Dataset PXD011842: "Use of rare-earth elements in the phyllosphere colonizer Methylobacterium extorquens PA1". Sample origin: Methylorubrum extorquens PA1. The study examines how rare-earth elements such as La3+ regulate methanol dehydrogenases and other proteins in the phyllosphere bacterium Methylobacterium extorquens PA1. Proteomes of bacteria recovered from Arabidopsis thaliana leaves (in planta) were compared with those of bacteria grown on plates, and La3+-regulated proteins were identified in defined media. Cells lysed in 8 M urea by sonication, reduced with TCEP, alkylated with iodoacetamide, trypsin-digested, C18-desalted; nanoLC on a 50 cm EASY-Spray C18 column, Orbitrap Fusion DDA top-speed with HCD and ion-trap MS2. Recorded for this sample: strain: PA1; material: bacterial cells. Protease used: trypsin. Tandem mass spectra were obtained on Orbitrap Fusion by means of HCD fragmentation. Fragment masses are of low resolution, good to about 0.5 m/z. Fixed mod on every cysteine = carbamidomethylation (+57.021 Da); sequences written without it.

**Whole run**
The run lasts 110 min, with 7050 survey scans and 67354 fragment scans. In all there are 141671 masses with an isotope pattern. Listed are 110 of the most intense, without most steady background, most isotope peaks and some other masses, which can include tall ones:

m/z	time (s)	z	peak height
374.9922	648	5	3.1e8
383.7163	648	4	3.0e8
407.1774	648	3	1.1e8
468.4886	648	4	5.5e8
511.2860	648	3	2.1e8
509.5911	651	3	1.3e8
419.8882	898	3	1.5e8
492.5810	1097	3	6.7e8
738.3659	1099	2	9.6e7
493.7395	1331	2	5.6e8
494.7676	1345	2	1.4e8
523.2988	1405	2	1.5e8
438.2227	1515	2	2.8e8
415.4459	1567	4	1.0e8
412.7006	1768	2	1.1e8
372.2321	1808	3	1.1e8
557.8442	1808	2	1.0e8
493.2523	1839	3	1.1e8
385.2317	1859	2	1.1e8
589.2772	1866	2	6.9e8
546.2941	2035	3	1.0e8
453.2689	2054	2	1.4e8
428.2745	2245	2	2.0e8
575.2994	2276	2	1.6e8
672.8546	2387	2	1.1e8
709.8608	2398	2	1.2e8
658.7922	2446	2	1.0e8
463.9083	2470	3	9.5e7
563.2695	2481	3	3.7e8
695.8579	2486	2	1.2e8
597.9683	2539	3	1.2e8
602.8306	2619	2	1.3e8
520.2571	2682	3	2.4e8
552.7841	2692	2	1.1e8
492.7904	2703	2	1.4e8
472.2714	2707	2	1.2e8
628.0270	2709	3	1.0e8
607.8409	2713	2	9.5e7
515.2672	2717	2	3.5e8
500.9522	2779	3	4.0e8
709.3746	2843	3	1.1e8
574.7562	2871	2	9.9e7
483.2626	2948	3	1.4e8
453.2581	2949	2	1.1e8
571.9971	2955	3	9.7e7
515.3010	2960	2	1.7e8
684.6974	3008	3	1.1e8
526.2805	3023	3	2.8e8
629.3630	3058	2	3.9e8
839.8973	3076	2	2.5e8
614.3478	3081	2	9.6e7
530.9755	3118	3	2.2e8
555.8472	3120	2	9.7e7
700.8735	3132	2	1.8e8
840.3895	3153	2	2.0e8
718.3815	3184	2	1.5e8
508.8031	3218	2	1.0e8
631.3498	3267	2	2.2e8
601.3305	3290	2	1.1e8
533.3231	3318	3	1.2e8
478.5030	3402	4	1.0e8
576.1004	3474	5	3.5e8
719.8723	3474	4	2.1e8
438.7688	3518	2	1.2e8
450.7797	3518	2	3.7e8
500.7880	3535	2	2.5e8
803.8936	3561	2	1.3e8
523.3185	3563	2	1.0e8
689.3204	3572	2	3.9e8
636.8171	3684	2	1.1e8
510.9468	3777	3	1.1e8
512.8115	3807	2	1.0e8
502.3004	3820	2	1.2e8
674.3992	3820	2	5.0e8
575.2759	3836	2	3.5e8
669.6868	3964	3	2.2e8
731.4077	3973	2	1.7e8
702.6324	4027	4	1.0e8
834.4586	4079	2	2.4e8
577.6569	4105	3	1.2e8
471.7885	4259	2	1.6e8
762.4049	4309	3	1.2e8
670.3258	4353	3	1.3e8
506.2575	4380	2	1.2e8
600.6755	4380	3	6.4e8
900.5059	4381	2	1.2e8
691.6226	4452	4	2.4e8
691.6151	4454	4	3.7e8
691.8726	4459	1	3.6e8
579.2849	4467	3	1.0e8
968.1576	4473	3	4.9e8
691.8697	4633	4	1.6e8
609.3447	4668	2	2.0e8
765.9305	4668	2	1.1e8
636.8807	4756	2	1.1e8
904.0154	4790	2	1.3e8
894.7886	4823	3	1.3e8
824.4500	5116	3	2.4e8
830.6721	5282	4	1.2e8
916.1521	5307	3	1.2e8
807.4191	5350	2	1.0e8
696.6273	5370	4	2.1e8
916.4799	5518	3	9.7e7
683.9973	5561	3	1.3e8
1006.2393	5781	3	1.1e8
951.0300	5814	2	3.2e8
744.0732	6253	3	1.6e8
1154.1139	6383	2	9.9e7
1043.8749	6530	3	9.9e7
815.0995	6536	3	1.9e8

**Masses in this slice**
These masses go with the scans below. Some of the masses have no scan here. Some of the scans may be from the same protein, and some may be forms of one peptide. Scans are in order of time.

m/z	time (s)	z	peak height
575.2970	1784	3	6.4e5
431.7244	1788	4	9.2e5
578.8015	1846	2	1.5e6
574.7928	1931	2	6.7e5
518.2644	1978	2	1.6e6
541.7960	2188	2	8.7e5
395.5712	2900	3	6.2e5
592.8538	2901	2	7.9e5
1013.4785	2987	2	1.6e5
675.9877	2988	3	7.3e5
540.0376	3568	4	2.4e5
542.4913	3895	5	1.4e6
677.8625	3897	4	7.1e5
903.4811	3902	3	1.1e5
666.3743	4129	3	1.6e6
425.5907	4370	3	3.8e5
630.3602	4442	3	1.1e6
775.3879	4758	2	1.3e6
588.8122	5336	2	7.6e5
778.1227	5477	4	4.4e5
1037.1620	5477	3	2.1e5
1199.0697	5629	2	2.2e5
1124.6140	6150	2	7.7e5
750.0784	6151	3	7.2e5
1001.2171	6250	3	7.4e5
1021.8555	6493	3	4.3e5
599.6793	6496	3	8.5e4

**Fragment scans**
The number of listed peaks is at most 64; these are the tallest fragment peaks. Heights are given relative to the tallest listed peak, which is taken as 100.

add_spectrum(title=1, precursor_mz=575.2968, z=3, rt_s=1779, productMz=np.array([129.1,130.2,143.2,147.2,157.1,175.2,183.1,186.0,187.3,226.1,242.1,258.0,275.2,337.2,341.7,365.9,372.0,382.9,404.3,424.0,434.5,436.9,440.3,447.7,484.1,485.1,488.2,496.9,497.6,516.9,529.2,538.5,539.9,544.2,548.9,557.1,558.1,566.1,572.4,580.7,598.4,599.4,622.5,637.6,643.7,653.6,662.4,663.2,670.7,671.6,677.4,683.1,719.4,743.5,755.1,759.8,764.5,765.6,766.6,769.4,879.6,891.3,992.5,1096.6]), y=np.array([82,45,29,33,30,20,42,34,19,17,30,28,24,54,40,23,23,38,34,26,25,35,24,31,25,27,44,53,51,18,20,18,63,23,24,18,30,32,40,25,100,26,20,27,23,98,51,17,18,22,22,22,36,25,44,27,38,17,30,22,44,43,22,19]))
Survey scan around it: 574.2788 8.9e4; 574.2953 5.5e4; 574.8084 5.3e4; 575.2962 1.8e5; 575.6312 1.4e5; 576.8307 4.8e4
Labelled peaks: [(147.2, "y1 +K"), (275.2, "y2 +Q"), (622.5, "y5 +LAY"), (1096.6, "y9"), (548.9, "y9++"), (598.4, "y10++ +V"), (662.4, "y11++ +Q"), (769.4, "y13++ +TL"), (529.2, "b5"), (447.7, "b8++ +VEH"), (643.7, "b12++"), (129.1, "y1-H2O"), (484.1, "y8++ or b13+++")]
Proposed peptides:
- EGTLQVEHAHLAYQK, 99%

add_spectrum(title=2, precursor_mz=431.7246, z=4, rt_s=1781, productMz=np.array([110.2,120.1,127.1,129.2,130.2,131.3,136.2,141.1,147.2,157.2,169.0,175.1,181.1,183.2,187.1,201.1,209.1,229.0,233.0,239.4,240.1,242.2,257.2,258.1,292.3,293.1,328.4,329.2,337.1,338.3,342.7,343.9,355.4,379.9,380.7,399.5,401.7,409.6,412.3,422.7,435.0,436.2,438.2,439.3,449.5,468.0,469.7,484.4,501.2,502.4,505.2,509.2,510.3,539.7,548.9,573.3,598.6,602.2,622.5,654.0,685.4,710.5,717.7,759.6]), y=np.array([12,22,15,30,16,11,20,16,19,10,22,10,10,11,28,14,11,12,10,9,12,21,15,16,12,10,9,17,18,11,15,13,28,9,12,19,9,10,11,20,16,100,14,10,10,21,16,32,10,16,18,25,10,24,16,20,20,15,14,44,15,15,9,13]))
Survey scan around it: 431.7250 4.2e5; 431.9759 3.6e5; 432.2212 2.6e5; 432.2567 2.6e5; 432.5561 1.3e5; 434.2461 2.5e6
The same neutral mass as scan 1, in a different charge state and at about the same time. The peaks in common include scan 1's y1, y5, y9++ and y10++.
Labelled peaks: [(147.2, "y1 +K"), (438.2, "y3 +YQ"), (509.2, "y4 +A"), (622.5, "y5 +L"), (759.6, "y6 +H"), (484.4, "y8++ +HA"), (548.9, "y9++ +E"), (598.6, "y10++ +V"), (187.1, "b2 +EG"), (129.2, "y1-H2O"), (110.2, "imm. H"), (136.2, "imm. Y"), (510.3, "y4 isotope")]
Proposed peptides:
- EGTLQVEHAHLAYQK, 99%

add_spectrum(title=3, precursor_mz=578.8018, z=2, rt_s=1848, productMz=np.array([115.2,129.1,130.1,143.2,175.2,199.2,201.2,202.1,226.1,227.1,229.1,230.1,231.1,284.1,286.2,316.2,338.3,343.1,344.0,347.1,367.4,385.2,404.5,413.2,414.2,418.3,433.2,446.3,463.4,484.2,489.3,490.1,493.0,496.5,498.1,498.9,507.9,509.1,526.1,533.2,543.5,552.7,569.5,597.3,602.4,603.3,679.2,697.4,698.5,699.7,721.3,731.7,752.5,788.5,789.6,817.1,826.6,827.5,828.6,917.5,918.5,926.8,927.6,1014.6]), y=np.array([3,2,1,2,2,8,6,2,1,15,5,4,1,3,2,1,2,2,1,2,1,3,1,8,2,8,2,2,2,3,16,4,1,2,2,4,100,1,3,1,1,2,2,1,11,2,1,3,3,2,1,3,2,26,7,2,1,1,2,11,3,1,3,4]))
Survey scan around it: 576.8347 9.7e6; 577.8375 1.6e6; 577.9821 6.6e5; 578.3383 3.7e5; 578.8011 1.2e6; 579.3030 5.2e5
Labelled peaks: [(347.1, "y3 +ATR"), (418.3, "y4 +A"), (489.3, "y5 +A"), (602.4, "y6 +I"), (788.5, "y8 +GE"), (917.5, "y9 +E"), (1014.6, "y10 +P"), (507.9, "y10++"), (143.2, "b2 +AA"), (115.2, "a2"), (490.1, "y5 isotope"), (603.3, "y6 isotope"), (789.6, "y8 isotope"), (918.5, "y9 isotope")]
Proposed peptides:
- AAPEGEIAAATR, 99%

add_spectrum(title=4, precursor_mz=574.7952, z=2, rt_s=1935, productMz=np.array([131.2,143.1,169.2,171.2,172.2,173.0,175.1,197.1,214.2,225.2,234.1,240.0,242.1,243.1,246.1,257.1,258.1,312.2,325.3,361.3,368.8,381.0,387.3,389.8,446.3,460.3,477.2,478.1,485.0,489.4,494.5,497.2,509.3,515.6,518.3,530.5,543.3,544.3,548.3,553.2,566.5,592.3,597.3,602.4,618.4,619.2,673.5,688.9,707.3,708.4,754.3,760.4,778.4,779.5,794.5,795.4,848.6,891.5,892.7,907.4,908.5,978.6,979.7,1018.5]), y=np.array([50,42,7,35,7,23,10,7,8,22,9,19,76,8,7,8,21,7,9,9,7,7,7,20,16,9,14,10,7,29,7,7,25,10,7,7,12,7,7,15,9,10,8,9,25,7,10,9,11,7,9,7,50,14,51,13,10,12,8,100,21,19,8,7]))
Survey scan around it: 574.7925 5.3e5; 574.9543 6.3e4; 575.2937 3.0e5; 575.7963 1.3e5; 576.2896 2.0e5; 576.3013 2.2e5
Labelled peaks: [(234.1, "y2 +SK"), (477.2, "y5 +SGV"), (592.3, "y6 +D"), (707.3, "y7 +D"), (794.5, "y8 +S"), (907.4, "y9 +L"), (518.3, "y10++ +Q"), (242.1, "b2 +LQ"), (1018.5, "y10-NH3"), (225.2, "b2-NH3"), (214.2, "a2"), (795.4, "y8 isotope"), (908.5, "y9 isotope")]
Proposed peptides:
- LQLSDDSGVSK, 99%

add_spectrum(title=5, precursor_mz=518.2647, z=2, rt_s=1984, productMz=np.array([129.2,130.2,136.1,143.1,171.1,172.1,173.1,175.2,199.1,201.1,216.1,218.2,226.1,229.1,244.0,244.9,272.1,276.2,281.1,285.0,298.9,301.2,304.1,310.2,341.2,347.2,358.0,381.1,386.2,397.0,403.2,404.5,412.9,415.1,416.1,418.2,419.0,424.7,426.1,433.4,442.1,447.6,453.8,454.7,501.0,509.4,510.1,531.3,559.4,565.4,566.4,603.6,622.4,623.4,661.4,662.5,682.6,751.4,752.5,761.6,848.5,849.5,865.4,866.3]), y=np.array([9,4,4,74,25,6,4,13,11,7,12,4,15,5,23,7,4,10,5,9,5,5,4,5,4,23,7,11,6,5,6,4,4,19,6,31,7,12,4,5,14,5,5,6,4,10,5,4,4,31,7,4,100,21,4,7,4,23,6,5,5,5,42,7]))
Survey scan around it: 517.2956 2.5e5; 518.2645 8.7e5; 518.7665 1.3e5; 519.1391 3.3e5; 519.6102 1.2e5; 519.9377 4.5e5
Labelled peaks: [(175.2, "y1 +R"), (276.2, "y2 +T"), (347.2, "y3 +A"), (418.2, "y4 +A"), (565.4, "y5 +F"), (622.4, "y6 +G"), (751.4, "y7 +E"), (865.4, "y8 +N"), (171.1, "b2 +GI"), (848.5, "y8-NH3"), (143.1, "a2"), (386.2, "a4"), (661.4, "a7"), (509.4, "parent-H2O++"), (566.4, "y5 isotope"), (623.4, "y6 isotope"), (752.5, "y7 isotope"), (866.3, "y8 isotope")]
Proposed peptides:
- GINEGFAATR, 99%

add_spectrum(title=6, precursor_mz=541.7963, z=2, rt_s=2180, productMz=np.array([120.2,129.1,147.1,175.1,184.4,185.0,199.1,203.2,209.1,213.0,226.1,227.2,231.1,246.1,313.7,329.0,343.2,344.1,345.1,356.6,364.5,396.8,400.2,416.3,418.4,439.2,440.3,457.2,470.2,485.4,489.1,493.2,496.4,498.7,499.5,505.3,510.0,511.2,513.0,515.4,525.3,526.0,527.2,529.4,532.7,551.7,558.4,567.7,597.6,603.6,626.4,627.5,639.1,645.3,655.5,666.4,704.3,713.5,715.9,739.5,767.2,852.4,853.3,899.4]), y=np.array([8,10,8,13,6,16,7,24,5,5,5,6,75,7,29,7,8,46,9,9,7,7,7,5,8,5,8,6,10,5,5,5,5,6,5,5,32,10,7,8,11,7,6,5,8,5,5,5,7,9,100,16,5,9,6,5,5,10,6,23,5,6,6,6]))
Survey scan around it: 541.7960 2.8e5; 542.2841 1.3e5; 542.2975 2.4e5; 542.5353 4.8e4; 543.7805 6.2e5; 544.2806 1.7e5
Labelled peaks: [(175.1, "y1 +R"), (246.1, "y2 +A"), (529.4, "y5 +PGE"), (626.4, "y6 +P"), (313.7, "y6++"), (739.5, "y7 +L"), (852.4, "y8 +I"), (231.1, "b2 +TE"), (344.1, "b3 +I"), (457.2, "b4 +L"), (511.2, "y5-H2O"), (213.0, "b2-H2O"), (439.2, "b4-H2O"), (203.2, "a2"), (532.7, "parent-H2O++"), (627.5, "y6 isotope")]
Proposed peptides:
- TEILPPGEAR, 99%

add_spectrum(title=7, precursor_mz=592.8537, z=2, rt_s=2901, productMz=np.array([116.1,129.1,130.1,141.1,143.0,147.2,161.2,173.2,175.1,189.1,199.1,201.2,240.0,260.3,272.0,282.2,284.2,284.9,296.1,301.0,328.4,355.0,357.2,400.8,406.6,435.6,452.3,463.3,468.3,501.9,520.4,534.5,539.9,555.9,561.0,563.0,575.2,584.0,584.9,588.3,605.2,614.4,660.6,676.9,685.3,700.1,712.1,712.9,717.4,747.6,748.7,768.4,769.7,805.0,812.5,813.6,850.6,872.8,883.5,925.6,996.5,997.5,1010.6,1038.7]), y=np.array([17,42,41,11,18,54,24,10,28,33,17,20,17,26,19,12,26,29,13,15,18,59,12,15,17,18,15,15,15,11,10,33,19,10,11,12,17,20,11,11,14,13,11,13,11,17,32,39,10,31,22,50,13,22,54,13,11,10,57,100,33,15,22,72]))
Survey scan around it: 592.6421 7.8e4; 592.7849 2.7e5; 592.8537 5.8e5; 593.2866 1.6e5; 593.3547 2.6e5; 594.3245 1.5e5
Labelled peaks: [(147.2, "y1 +K"), (260.3, "y2 +I"), (614.4, "y6"), (812.5, "b8"), (925.6, "b9 +L"), (1038.7, "b10 +I"), (129.1, "y1-H2O"), (1010.6, "a10"), (584.0, "parent-H2O++"), (813.6, "b8 isotope")]
Proposed peptides:
- GRVEEIAGLIK, 90%

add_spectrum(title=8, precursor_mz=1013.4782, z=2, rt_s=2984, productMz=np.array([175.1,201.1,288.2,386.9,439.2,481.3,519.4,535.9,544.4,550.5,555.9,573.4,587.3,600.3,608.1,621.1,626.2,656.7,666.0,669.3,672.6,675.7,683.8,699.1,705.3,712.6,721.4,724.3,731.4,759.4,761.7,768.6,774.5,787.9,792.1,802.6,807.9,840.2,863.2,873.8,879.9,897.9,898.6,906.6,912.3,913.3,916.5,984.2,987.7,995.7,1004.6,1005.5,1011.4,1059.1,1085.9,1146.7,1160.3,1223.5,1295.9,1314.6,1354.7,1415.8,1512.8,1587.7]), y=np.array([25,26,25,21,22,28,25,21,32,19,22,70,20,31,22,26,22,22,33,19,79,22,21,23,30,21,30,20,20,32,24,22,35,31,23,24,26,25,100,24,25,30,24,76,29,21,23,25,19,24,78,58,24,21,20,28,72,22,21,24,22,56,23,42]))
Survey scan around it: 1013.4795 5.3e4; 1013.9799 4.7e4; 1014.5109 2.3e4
Labelled peaks: [(175.1, "y1 +R"), (288.2, "y2 +L"), (573.4, "y5 +EGV"), (672.6, "y6 +V"), (916.5, "y8 +ED"), (987.7, "y9 +A"), (1314.6, "y12 +QAQ"), (1415.8, "y13 +T"), (1587.7, "y15 +GD"), (863.2, "y16++ +H"), (906.6, "y17++ +S"), (439.2, "b4"), (712.6, "b7 +GDT"), (555.9, "b11++"), (1354.7, "b13 +ED"), (792.1, "b15++ +VE"), (898.6, "y8-H2O"), (1512.8, "y14-H2O"), (1004.6, "parent-H2O++")]
Proposed peptides:
- DVSHGDTQAQAEDVEGVLR, 99%

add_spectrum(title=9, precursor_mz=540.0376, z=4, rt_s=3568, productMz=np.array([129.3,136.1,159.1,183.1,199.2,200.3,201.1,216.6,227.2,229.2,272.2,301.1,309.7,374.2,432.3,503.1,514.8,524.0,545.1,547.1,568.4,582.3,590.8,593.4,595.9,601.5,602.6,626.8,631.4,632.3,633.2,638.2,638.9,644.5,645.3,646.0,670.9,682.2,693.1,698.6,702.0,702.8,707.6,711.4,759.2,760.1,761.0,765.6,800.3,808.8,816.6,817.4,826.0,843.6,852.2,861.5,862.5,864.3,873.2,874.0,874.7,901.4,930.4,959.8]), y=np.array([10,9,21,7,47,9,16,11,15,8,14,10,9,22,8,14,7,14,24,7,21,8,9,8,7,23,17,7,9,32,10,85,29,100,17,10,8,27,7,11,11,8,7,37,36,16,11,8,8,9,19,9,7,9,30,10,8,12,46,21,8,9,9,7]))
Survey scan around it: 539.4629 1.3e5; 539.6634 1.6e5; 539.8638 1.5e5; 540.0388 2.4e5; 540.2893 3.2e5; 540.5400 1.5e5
Labelled peaks: [(432.3, "y3 +RTR"), (309.7, "y5++ +GE"), (374.2, "y6++ +E"), (545.1, "y9++ +LLD"), (638.2, "y11++ +AD"), (702.0, "y12++ +K"), (759.2, "y13++ +N"), (852.2, "y14++ +W"), (901.4, "y15++ +V"), (644.5, "y16+++ +E"), (682.2, "y17+++ +I"), (227.2, "b2 +II"), (593.4, "y10-H2O++"), (199.2, "a2"), (159.1, "imm. W")]
Proposed peptides:
- IIEVWNKADLLDEGERTR, 99%

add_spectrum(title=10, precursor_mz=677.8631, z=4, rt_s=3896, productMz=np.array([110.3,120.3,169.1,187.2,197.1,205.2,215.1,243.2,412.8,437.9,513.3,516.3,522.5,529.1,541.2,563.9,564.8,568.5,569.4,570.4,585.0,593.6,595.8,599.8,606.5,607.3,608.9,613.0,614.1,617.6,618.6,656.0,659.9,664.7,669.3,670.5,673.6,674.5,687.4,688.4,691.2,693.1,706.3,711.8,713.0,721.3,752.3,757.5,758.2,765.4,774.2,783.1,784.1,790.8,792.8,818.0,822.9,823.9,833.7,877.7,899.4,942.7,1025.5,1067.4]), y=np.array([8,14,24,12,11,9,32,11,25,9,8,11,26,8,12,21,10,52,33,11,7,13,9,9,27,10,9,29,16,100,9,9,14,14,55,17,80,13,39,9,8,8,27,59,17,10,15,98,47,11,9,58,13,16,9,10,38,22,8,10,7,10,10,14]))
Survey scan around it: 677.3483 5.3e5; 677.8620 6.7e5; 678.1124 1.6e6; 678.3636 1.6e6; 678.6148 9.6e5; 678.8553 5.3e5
Labelled peaks: [(529.1, "y4"), (687.4, "y6 +GT"), (412.8, "y7++ +H"), (1025.5, "y9 +SN"), (513.3, "y9++"), (783.1, "y14++"), (522.5, "y14+++"), (659.9, "y17+++ +QFH"), (1067.4, "y19++ +GV"), (711.8, "y19+++"), (757.5, "y20+++ +H"), (790.8, "y21+++ +V"), (822.9, "y22+++ +P"), (243.2, "b2 +EL"), (833.7, "b15-H2O++"), (585.0, "b16-H2O+++"), (215.1, "a2"), (673.6, "parent-H2O++++"), (110.3, "imm. H"), (120.3, "imm. F"), (688.4, "y6 isotope")]
Proposed peptides:
- ELPVHGVQFHPESILSNHGTQILR, 99%

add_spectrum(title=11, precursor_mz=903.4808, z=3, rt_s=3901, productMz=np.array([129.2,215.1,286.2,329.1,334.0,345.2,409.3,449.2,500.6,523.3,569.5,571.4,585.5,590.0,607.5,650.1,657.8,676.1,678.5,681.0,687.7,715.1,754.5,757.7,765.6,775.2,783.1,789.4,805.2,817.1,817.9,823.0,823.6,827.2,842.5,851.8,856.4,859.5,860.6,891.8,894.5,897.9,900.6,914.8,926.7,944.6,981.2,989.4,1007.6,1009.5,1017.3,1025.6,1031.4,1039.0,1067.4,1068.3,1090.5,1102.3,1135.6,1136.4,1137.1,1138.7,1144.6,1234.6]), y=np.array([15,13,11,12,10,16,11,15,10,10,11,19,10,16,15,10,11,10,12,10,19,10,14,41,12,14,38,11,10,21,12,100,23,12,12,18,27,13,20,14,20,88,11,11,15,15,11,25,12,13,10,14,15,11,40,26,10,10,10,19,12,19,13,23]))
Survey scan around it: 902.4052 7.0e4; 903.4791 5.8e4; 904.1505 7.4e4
Same neutral mass as scan 10, in a different charge state and at about the same time. The peaks in common include scan 10's y6, y9, y14++, y19++, y20+++ and y22+++.
Labelled peaks: [(687.7, "y6"), (1025.6, "y9 +SNH"), (1138.7, "y10 +L"), (783.1, "y14++"), (851.8, "y15++ +H"), (989.4, "y17++ +QF"), (1039.0, "y18++ +V"), (1067.4, "y19++ +G"), (1135.6, "y20++ +H"), (757.7, "y20+++"), (823.0, "y22+++ +PV"), (860.6, "b8"), (1007.6, "b9 +F"), (1144.6, "b10 +H"), (1031.4, "b19-H2O++"), (897.9, "parent-H2O+++")]
Proposed peptides:
- ELPVHGVQFHPESILSNHGTQILR, 90%

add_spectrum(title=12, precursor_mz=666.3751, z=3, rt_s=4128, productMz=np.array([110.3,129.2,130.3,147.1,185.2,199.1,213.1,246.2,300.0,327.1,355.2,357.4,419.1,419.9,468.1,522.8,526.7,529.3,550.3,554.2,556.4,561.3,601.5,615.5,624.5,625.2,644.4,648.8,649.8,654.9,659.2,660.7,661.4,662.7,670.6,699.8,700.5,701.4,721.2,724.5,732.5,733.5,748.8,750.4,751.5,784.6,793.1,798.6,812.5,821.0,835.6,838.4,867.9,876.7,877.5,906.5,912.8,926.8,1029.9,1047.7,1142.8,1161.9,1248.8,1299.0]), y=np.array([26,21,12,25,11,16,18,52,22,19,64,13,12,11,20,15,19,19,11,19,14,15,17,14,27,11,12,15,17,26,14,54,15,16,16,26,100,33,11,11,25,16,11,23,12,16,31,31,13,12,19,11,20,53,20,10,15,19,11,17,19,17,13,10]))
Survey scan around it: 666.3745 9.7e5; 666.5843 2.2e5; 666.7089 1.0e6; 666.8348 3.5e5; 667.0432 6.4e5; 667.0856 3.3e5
Labelled peaks: nothing assigned
Proposed peptides: no confident match

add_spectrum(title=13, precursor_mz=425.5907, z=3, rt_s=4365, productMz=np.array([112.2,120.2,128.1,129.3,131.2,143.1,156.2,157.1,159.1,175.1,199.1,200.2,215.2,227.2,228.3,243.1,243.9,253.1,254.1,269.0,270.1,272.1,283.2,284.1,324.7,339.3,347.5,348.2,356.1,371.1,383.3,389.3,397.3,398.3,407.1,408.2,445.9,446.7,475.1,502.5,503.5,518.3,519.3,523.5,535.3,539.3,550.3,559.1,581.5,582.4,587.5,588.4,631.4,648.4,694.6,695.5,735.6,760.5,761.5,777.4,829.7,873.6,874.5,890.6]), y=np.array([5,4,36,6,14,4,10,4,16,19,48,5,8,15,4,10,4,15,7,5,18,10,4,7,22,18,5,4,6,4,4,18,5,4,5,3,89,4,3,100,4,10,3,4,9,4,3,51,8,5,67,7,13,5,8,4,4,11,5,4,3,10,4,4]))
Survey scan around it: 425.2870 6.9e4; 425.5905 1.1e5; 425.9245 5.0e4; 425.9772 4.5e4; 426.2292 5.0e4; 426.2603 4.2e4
Labelled peaks: [(175.1, "y1 +R"), (535.3, "y4 +FGR"), (648.4, "y5 +I"), (324.7, "y5++"), (777.4, "y6 +E"), (389.3, "y6++"), (890.6, "y7 +L"), (445.9, "y7++"), (502.5, "y8++ +I"), (559.1, "y9++ +L"), (587.5, "y10++ +G"), (159.1, "b2 +TG"), (272.1, "b3 +L"), (518.3, "y4-NH3"), (631.4, "y5-NH3"), (760.5, "y6-NH3"), (873.6, "y7-NH3"), (120.2, "imm. F"), (519.3, "y4-NH3 isotope"), (761.5, "y6-NH3 isotope"), (874.5, "y7-NH3 isotope")]
Proposed peptides:
- TGLILEIFGRR, 99%

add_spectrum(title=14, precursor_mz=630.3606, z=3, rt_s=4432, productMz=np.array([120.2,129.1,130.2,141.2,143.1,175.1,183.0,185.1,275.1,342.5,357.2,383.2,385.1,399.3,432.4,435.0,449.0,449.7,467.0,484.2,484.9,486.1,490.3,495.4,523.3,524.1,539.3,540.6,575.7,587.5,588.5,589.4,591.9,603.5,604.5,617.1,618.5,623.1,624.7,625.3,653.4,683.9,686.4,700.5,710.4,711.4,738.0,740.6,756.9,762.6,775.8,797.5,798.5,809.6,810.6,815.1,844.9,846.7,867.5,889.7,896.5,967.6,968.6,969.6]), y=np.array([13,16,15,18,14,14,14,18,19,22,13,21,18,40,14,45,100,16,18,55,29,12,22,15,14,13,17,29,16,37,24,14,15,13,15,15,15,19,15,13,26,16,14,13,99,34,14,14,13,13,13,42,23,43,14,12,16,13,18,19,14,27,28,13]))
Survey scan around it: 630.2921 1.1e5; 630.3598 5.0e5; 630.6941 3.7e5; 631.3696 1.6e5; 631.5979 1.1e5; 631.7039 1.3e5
Labelled peaks: [(275.1, "y3 +AGK"), (490.3, "y5 +TN"), (653.4, "y6 +Y"), (710.4, "y7 +G"), (809.6, "y8 +V"), (603.5, "y12++"), (587.5, "b5"), (797.5, "b7 +PI"), (399.3, "b7++"), (896.5, "b8 +V"), (449.0, "b8++"), (967.6, "b9 +A"), (484.2, "b9++"), (700.5, "b13++"), (624.7, "parent-H2O+++"), (711.4, "y7 isotope"), (798.5, "b7 isotope"), (810.6, "y8 isotope")]
Proposed peptides:
- ARVPYPIVALVGYTNAGK, 99%

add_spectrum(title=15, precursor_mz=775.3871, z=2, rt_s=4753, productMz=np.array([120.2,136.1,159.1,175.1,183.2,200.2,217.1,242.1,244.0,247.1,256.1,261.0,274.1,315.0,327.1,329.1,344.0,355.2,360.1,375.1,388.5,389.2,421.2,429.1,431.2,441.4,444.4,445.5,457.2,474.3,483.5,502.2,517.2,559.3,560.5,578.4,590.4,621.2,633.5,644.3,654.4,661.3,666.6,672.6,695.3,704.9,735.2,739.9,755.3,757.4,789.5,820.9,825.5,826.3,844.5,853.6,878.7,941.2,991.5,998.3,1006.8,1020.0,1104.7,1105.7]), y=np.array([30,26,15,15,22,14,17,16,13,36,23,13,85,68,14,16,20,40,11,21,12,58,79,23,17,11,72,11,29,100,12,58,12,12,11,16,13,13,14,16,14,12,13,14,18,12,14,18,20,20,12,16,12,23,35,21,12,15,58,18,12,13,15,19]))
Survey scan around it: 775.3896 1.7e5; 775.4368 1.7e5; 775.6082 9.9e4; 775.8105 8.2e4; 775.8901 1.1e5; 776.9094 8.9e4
Labelled peaks: [(175.1, "y1 +R"), (444.4, "y4 +PTA"), (672.6, "y6 +LD"), (844.5, "y8 +AT"), (991.5, "y9 +F"), (1104.7, "y10 +L"), (739.9, "y13++ +QDM"), (200.2, "b2 +AQ"), (315.0, "b3 +D"), (654.4, "y6-H2O"), (183.2, "b2-NH3"), (429.1, "b4-NH3"), (559.3, "y5 or b5"), (120.2, "imm. F"), (445.5, "y4 isotope")]
Proposed peptides:
- AQDMLFATLDPTAR, 99%

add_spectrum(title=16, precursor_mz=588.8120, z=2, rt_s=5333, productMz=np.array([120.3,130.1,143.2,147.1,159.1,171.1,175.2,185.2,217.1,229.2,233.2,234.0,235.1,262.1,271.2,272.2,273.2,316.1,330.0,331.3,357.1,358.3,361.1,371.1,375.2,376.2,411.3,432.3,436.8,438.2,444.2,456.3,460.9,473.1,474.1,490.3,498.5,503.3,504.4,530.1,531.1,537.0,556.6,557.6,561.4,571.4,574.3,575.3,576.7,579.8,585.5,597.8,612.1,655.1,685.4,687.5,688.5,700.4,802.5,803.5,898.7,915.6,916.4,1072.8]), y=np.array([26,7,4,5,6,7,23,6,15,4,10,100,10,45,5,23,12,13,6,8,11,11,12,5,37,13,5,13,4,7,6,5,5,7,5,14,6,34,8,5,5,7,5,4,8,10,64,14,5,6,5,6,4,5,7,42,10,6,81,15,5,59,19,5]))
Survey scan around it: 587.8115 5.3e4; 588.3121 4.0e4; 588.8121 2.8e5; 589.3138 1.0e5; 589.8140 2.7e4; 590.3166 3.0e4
Labelled peaks: [(175.2, "y1 +R"), (361.1, "y2 +W"), (432.3, "y3 +A"), (503.3, "y4 +A"), (574.3, "y5 +A"), (687.5, "y6 +I"), (802.5, "y7 +D"), (915.6, "y8 +L"), (262.1, "b2 +NF"), (375.2, "b3 +L"), (490.3, "b4 +D"), (357.1, "b3-H2O"), (234.0, "a2"), (120.3, "imm. F"), (159.1, "imm. W"), (376.2, "b3 isotope"), (504.4, "y4 isotope"), (575.3, "y5 isotope"), (688.5, "y6 isotope"), (803.5, "y7 isotope"), (916.4, "y8 isotope")]
Proposed peptides:
- NFLDIAAAWR, 99%

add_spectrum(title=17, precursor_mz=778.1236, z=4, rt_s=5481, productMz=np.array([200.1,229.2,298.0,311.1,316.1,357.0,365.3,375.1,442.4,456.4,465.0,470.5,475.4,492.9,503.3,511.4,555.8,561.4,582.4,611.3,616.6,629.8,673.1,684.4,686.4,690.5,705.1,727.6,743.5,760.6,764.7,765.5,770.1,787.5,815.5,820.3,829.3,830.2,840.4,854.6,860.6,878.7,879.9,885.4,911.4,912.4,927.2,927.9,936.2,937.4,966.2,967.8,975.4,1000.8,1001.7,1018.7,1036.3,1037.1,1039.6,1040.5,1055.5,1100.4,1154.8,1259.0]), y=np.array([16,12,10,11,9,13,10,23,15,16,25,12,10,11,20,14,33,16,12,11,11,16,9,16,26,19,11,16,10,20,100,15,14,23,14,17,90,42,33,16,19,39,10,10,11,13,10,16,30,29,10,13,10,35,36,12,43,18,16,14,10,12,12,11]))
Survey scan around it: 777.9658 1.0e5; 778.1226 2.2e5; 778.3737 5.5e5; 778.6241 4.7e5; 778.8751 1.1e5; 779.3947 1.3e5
Labelled peaks: [(561.4, "y5"), (690.5, "y6 +E"), (860.6, "y8 +GI"), (764.7, "y14++"), (829.3, "y15++ +E"), (878.7, "y16++ +V"), (936.2, "y17++ +D"), (1000.8, "y18++ +E"), (1036.3, "y19++ +A"), (1100.4, "y20++ +Q"), (966.2, "y27+++"), (611.3, "b6"), (357.0, "b7++ +T"), (840.4, "b8 +Q"), (911.4, "b9 +A"), (456.4, "b9++"), (1039.6, "b10 +Q"), (555.8, "b11++ +A"), (727.6, "b14++ +EDV"), (770.1, "b22+++"), (684.4, "a7")]
Proposed peptides:
- DVSHGDTQAQAEDVEGVLRELGIEADAER, 99%

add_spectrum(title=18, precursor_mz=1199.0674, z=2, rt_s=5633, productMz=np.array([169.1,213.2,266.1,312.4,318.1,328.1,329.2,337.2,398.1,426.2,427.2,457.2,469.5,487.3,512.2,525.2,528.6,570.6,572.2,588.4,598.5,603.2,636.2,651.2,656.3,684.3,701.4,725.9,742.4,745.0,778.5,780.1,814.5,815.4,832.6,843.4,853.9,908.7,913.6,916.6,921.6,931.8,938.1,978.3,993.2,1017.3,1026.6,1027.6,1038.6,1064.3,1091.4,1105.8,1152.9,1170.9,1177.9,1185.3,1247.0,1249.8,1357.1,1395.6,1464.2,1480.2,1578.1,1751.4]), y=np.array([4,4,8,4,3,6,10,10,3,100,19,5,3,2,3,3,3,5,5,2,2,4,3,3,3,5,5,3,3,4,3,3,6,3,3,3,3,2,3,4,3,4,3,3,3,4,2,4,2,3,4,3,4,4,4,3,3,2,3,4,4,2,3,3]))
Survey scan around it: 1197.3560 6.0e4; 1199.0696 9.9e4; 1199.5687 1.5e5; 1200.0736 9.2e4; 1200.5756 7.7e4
Labelled peaks: [(329.2, "y4"), (426.2, "y5 +P"), (598.5, "y7 +GD"), (742.4, "y9 +GS"), (843.4, "y10 +T"), (213.2, "b2 +LV"), (328.1, "b3 +D"), (457.2, "b4 +E"), (814.5, "b7 +LED"), (913.6, "b8 +V"), (1026.6, "b9 +L"), (427.2, "y5 isotope"), (815.4, "b7 isotope")]
Proposed peptides:
- LVDELEDVLNSPTETGSGDPPAAA, 99%

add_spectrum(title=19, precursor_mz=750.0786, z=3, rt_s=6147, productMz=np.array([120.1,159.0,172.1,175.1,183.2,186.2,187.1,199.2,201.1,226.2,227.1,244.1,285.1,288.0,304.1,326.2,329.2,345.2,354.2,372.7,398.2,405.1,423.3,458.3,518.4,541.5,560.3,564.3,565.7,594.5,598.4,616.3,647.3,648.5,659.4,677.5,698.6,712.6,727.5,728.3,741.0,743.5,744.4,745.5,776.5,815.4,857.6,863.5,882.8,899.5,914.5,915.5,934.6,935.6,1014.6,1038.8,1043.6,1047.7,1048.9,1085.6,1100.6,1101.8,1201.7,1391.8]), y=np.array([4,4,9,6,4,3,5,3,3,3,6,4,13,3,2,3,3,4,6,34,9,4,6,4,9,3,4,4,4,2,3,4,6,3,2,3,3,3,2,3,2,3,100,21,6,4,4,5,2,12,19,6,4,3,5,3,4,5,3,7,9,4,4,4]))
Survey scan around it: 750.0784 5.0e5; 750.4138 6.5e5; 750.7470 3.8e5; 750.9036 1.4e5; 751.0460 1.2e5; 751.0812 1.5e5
Labelled peaks: [(175.1, "y1 +R"), (304.1, "y2 +E"), (518.4, "y4 +LT"), (647.3, "y5 +E"), (744.4, "y6 +P"), (372.7, "y6++"), (914.5, "y8 +GL"), (1043.6, "y9 +E"), (1100.6, "y10 +G"), (1201.7, "y11 +T"), (899.5, "y17++"), (186.2, "b3 +GAG"), (354.2, "b5 +PA"), (564.3, "b7 +PI"), (677.5, "b8 +L"), (776.5, "b9 +V"), (863.5, "b10 +S"), (934.6, "b11 +A"), (1047.7, "b12 +L"), (1391.8, "b16"), (326.2, "a5"), (745.5, "y6 isotope"), (915.5, "y8 isotope"), (935.6, "b11 isotope"), (1048.9, "b12 isotope")]
Proposed peptides:
- GAGPAPILVSALTGEGLPELTER, 99%

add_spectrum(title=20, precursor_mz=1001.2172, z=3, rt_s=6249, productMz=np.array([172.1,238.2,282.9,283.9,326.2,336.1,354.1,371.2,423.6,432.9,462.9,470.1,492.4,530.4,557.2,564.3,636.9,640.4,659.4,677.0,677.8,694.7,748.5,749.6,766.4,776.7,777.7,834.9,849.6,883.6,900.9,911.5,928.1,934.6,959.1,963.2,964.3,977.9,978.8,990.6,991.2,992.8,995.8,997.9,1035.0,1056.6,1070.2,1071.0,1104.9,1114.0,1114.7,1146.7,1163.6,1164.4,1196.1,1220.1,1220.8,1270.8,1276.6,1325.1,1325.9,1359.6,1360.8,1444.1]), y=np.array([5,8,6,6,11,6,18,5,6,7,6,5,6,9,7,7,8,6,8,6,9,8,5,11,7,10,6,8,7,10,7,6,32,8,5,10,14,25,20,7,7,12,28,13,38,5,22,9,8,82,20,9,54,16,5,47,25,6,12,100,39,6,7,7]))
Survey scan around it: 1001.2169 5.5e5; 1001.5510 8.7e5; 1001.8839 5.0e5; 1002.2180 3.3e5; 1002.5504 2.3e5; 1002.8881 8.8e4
Relative to scan 19, this peptide measures about 753.42 Da heavier. The peaks in common include that scan's b5, b7 and b11. Shifted by that mass, divided by the ion's charge: that scan's y6++ to 749.6 (y13++ here), y17++ to 1276.6 (y24++ here).
Labelled peaks: [(530.4, "y5"), (749.6, "y13++"), (834.9, "y15++ +GL"), (977.9, "y18++ +TGE"), (1035.0, "y19++ +L"), (1070.2, "y20++ +A"), (1114.0, "y21++ +S"), (1163.6, "y22++ +V"), (1220.1, "y23++ +L"), (1276.6, "y24++ +I"), (1325.1, "y25++ +P"), (883.6, "y25+++"), (354.1, "b5"), (564.3, "b7 +PI"), (934.6, "b11"), (911.5, "y8-NH3"), (336.1, "b5-H2O"), (326.2, "a5")]
Proposed peptides:
- GAGPAPILVSALTGEGLPELTERIEGQVAR, 90%

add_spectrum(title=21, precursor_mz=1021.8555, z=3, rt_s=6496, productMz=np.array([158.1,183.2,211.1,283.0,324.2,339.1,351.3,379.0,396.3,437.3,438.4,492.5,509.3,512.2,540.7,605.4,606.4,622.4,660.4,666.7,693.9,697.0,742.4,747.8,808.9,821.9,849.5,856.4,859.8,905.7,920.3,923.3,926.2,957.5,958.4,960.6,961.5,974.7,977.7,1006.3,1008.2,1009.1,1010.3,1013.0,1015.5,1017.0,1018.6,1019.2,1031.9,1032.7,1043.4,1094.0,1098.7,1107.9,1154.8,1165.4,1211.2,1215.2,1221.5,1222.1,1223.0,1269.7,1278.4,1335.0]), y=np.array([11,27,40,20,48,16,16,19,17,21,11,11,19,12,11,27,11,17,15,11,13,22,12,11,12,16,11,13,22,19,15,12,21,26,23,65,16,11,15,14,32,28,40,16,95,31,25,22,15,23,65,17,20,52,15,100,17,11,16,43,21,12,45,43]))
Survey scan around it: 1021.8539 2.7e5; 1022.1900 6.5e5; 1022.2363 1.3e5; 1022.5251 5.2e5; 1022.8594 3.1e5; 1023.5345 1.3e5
Labelled peaks: [(957.5, "y8"), (1043.4, "y19++"), (1107.9, "y20++ +E"), (1165.4, "y21++ +D"), (1278.4, "y23++ +LL"), (1335.0, "y24++ +L"), (960.6, "y26+++ +PI"), (283.0, "b3 +NAP"), (396.3, "b4 +I"), (509.3, "b5 +L"), (622.4, "b6 +L"), (605.4, "b6-NH3"), (1215.2, "b23-H2O++"), (158.1, "a2 or y1-NH3"), (1221.5, "y22++ or b12-NH3"), (606.4, "b6-NH3 isotope")]
Proposed peptides:
- NAPILLLDEATSALDSESEHLVQEALER, 90%

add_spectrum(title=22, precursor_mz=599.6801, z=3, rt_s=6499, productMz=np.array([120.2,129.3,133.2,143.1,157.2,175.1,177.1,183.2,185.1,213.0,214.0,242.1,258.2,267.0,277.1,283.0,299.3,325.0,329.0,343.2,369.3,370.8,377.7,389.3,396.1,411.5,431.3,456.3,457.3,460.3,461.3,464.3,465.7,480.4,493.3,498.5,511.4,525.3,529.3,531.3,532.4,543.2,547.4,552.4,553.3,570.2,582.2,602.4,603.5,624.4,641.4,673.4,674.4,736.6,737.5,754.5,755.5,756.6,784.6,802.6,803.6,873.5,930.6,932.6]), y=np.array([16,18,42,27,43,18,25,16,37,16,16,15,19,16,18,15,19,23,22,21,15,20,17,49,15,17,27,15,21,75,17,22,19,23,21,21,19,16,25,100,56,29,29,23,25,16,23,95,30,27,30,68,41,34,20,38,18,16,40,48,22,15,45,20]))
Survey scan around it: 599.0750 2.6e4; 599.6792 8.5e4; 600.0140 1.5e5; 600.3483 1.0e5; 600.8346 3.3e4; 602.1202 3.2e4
Labelled peaks: [(175.1, "y1 +R"), (389.3, "y3 +LT"), (460.3, "y4 +A"), (531.3, "y5 +A"), (602.4, "y6 +A"), (673.4, "y7 +A"), (802.6, "y8 +E"), (930.6, "y9 +Q"), (465.7, "y9++"), (185.1, "b2 +AL"), (242.1, "b3 +G"), (343.2, "b4 +T"), (456.3, "b5 +L"), (641.4, "b7 +NA"), (754.5, "b8 +I"), (498.5, "b10++ +LQ"), (258.2, "y2-H2O"), (553.3, "b6-NH3"), (157.2, "a2 or y1-H2O"), (461.3, "y4 isotope"), (603.5, "y6 isotope"), (755.5, "b8 isotope"), (803.6, "y8 isotope")]
Proposed peptides:
- ALGTLNAILQEAAAALTR, 99%

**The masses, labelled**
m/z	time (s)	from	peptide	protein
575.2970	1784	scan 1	EGTLQVEHAHLAYQK	hflX
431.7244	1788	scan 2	EGTLQVEHAHLAYQK	hflX
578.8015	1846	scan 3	AAPEGEIAAATR	hflX
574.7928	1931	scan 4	LQLSDDSGVSK	ABC transporter ATP-binding protein (A0AAX3W9B8)
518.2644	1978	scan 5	GINEGFAATR	Aminodeoxychorismate/anthranilate synthase component II (A0AAX3WH25)
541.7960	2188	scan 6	TEILPPGEAR	hflX
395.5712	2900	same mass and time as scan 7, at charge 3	GRVEEIAGLIK	hflX
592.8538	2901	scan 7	GRVEEIAGLIK	hflX
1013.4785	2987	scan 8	DVSHGDTQAQAEDVEGVLR	hflX
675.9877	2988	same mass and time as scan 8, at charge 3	DVSHGDTQAQAEDVEGVLR	hflX
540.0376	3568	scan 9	IIEVWNKADLLDEGERTR	hflX
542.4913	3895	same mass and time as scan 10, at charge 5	ELPVHGVQFHPESILSNHGTQILR	Aminodeoxychorismate/anthranilate synthase component II (A0AAX3WH25)
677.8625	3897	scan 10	ELPVHGVQFHPESILSNHGTQILR	Aminodeoxychorismate/anthranilate synthase component II (A0AAX3WH25)
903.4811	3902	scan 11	ELPVHGVQFHPESILSNHGTQILR	Aminodeoxychorismate/anthranilate synthase component II (A0AAX3WH25)
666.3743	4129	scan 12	unassigned	-
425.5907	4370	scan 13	TGLILEIFGRR	hflX
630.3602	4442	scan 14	ARVPYPIVALVGYTNAGK	hflX
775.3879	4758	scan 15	AQDMLFATLDPTAR	hflX
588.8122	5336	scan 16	NFLDIAAAWR	Aminodeoxychorismate/anthranilate synthase component II (A0AAX3WH25)
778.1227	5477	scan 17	DVSHGDTQAQAEDVEGVLRELGIEADAER	hflX
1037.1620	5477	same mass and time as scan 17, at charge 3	DVSHGDTQAQAEDVEGVLRELGIEADAER	hflX
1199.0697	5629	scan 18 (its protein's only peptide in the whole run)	LVDELEDVLNSPTETGSGDPPAAA	Uncharacterized protein (A0A1S1P3K1) (rests on one peptide)
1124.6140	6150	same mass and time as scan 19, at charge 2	GAGPAPILVSALTGEGLPELTER	hflX
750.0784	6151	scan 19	GAGPAPILVSALTGEGLPELTER	hflX
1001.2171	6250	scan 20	GAGPAPILVSALTGEGLPELTERIEGQVAR	hflX
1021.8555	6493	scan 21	NAPILLLDEATSALDSESEHLVQEALER	ABC transporter ATP-binding protein (A0AAX3W9B8)
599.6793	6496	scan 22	ALGTLNAILQEAAAALTR	ABC transporter ATP-binding protein (A0AAX3W9B8)

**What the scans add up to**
- Scans 1, 2, 3, 6, 7, 8, 9, 13, 14, 15, 17, 19 and 20: 12 peptides of GTPase HflX (hflX, A0A2N9AQC5, Methylorubrum extorquens). These scans cover residues 2-11, 16-27, 91-101, 134-144, 149-163, 224-241, 255-268, 316-362 and 372-401 of its 471 residues.
- Scans 4, 21 and 22: 3 peptides of ABC transporter ATP-binding protein (KEC54_16065, A0AAX3W9B8, Methylorubrum extorquens). These scans cover residues 303-320, 501-528 and 581-591 of its 597 residues.
- Scans 5, 10, 11 and 16: 3 peptides of Aminodeoxychorismate/anthranilate synthase component II (KEC54_26710, A0AAX3WH25, Methylorubrum extorquens). These scans cover residues 119-128 and 160-193 of its 200 residues.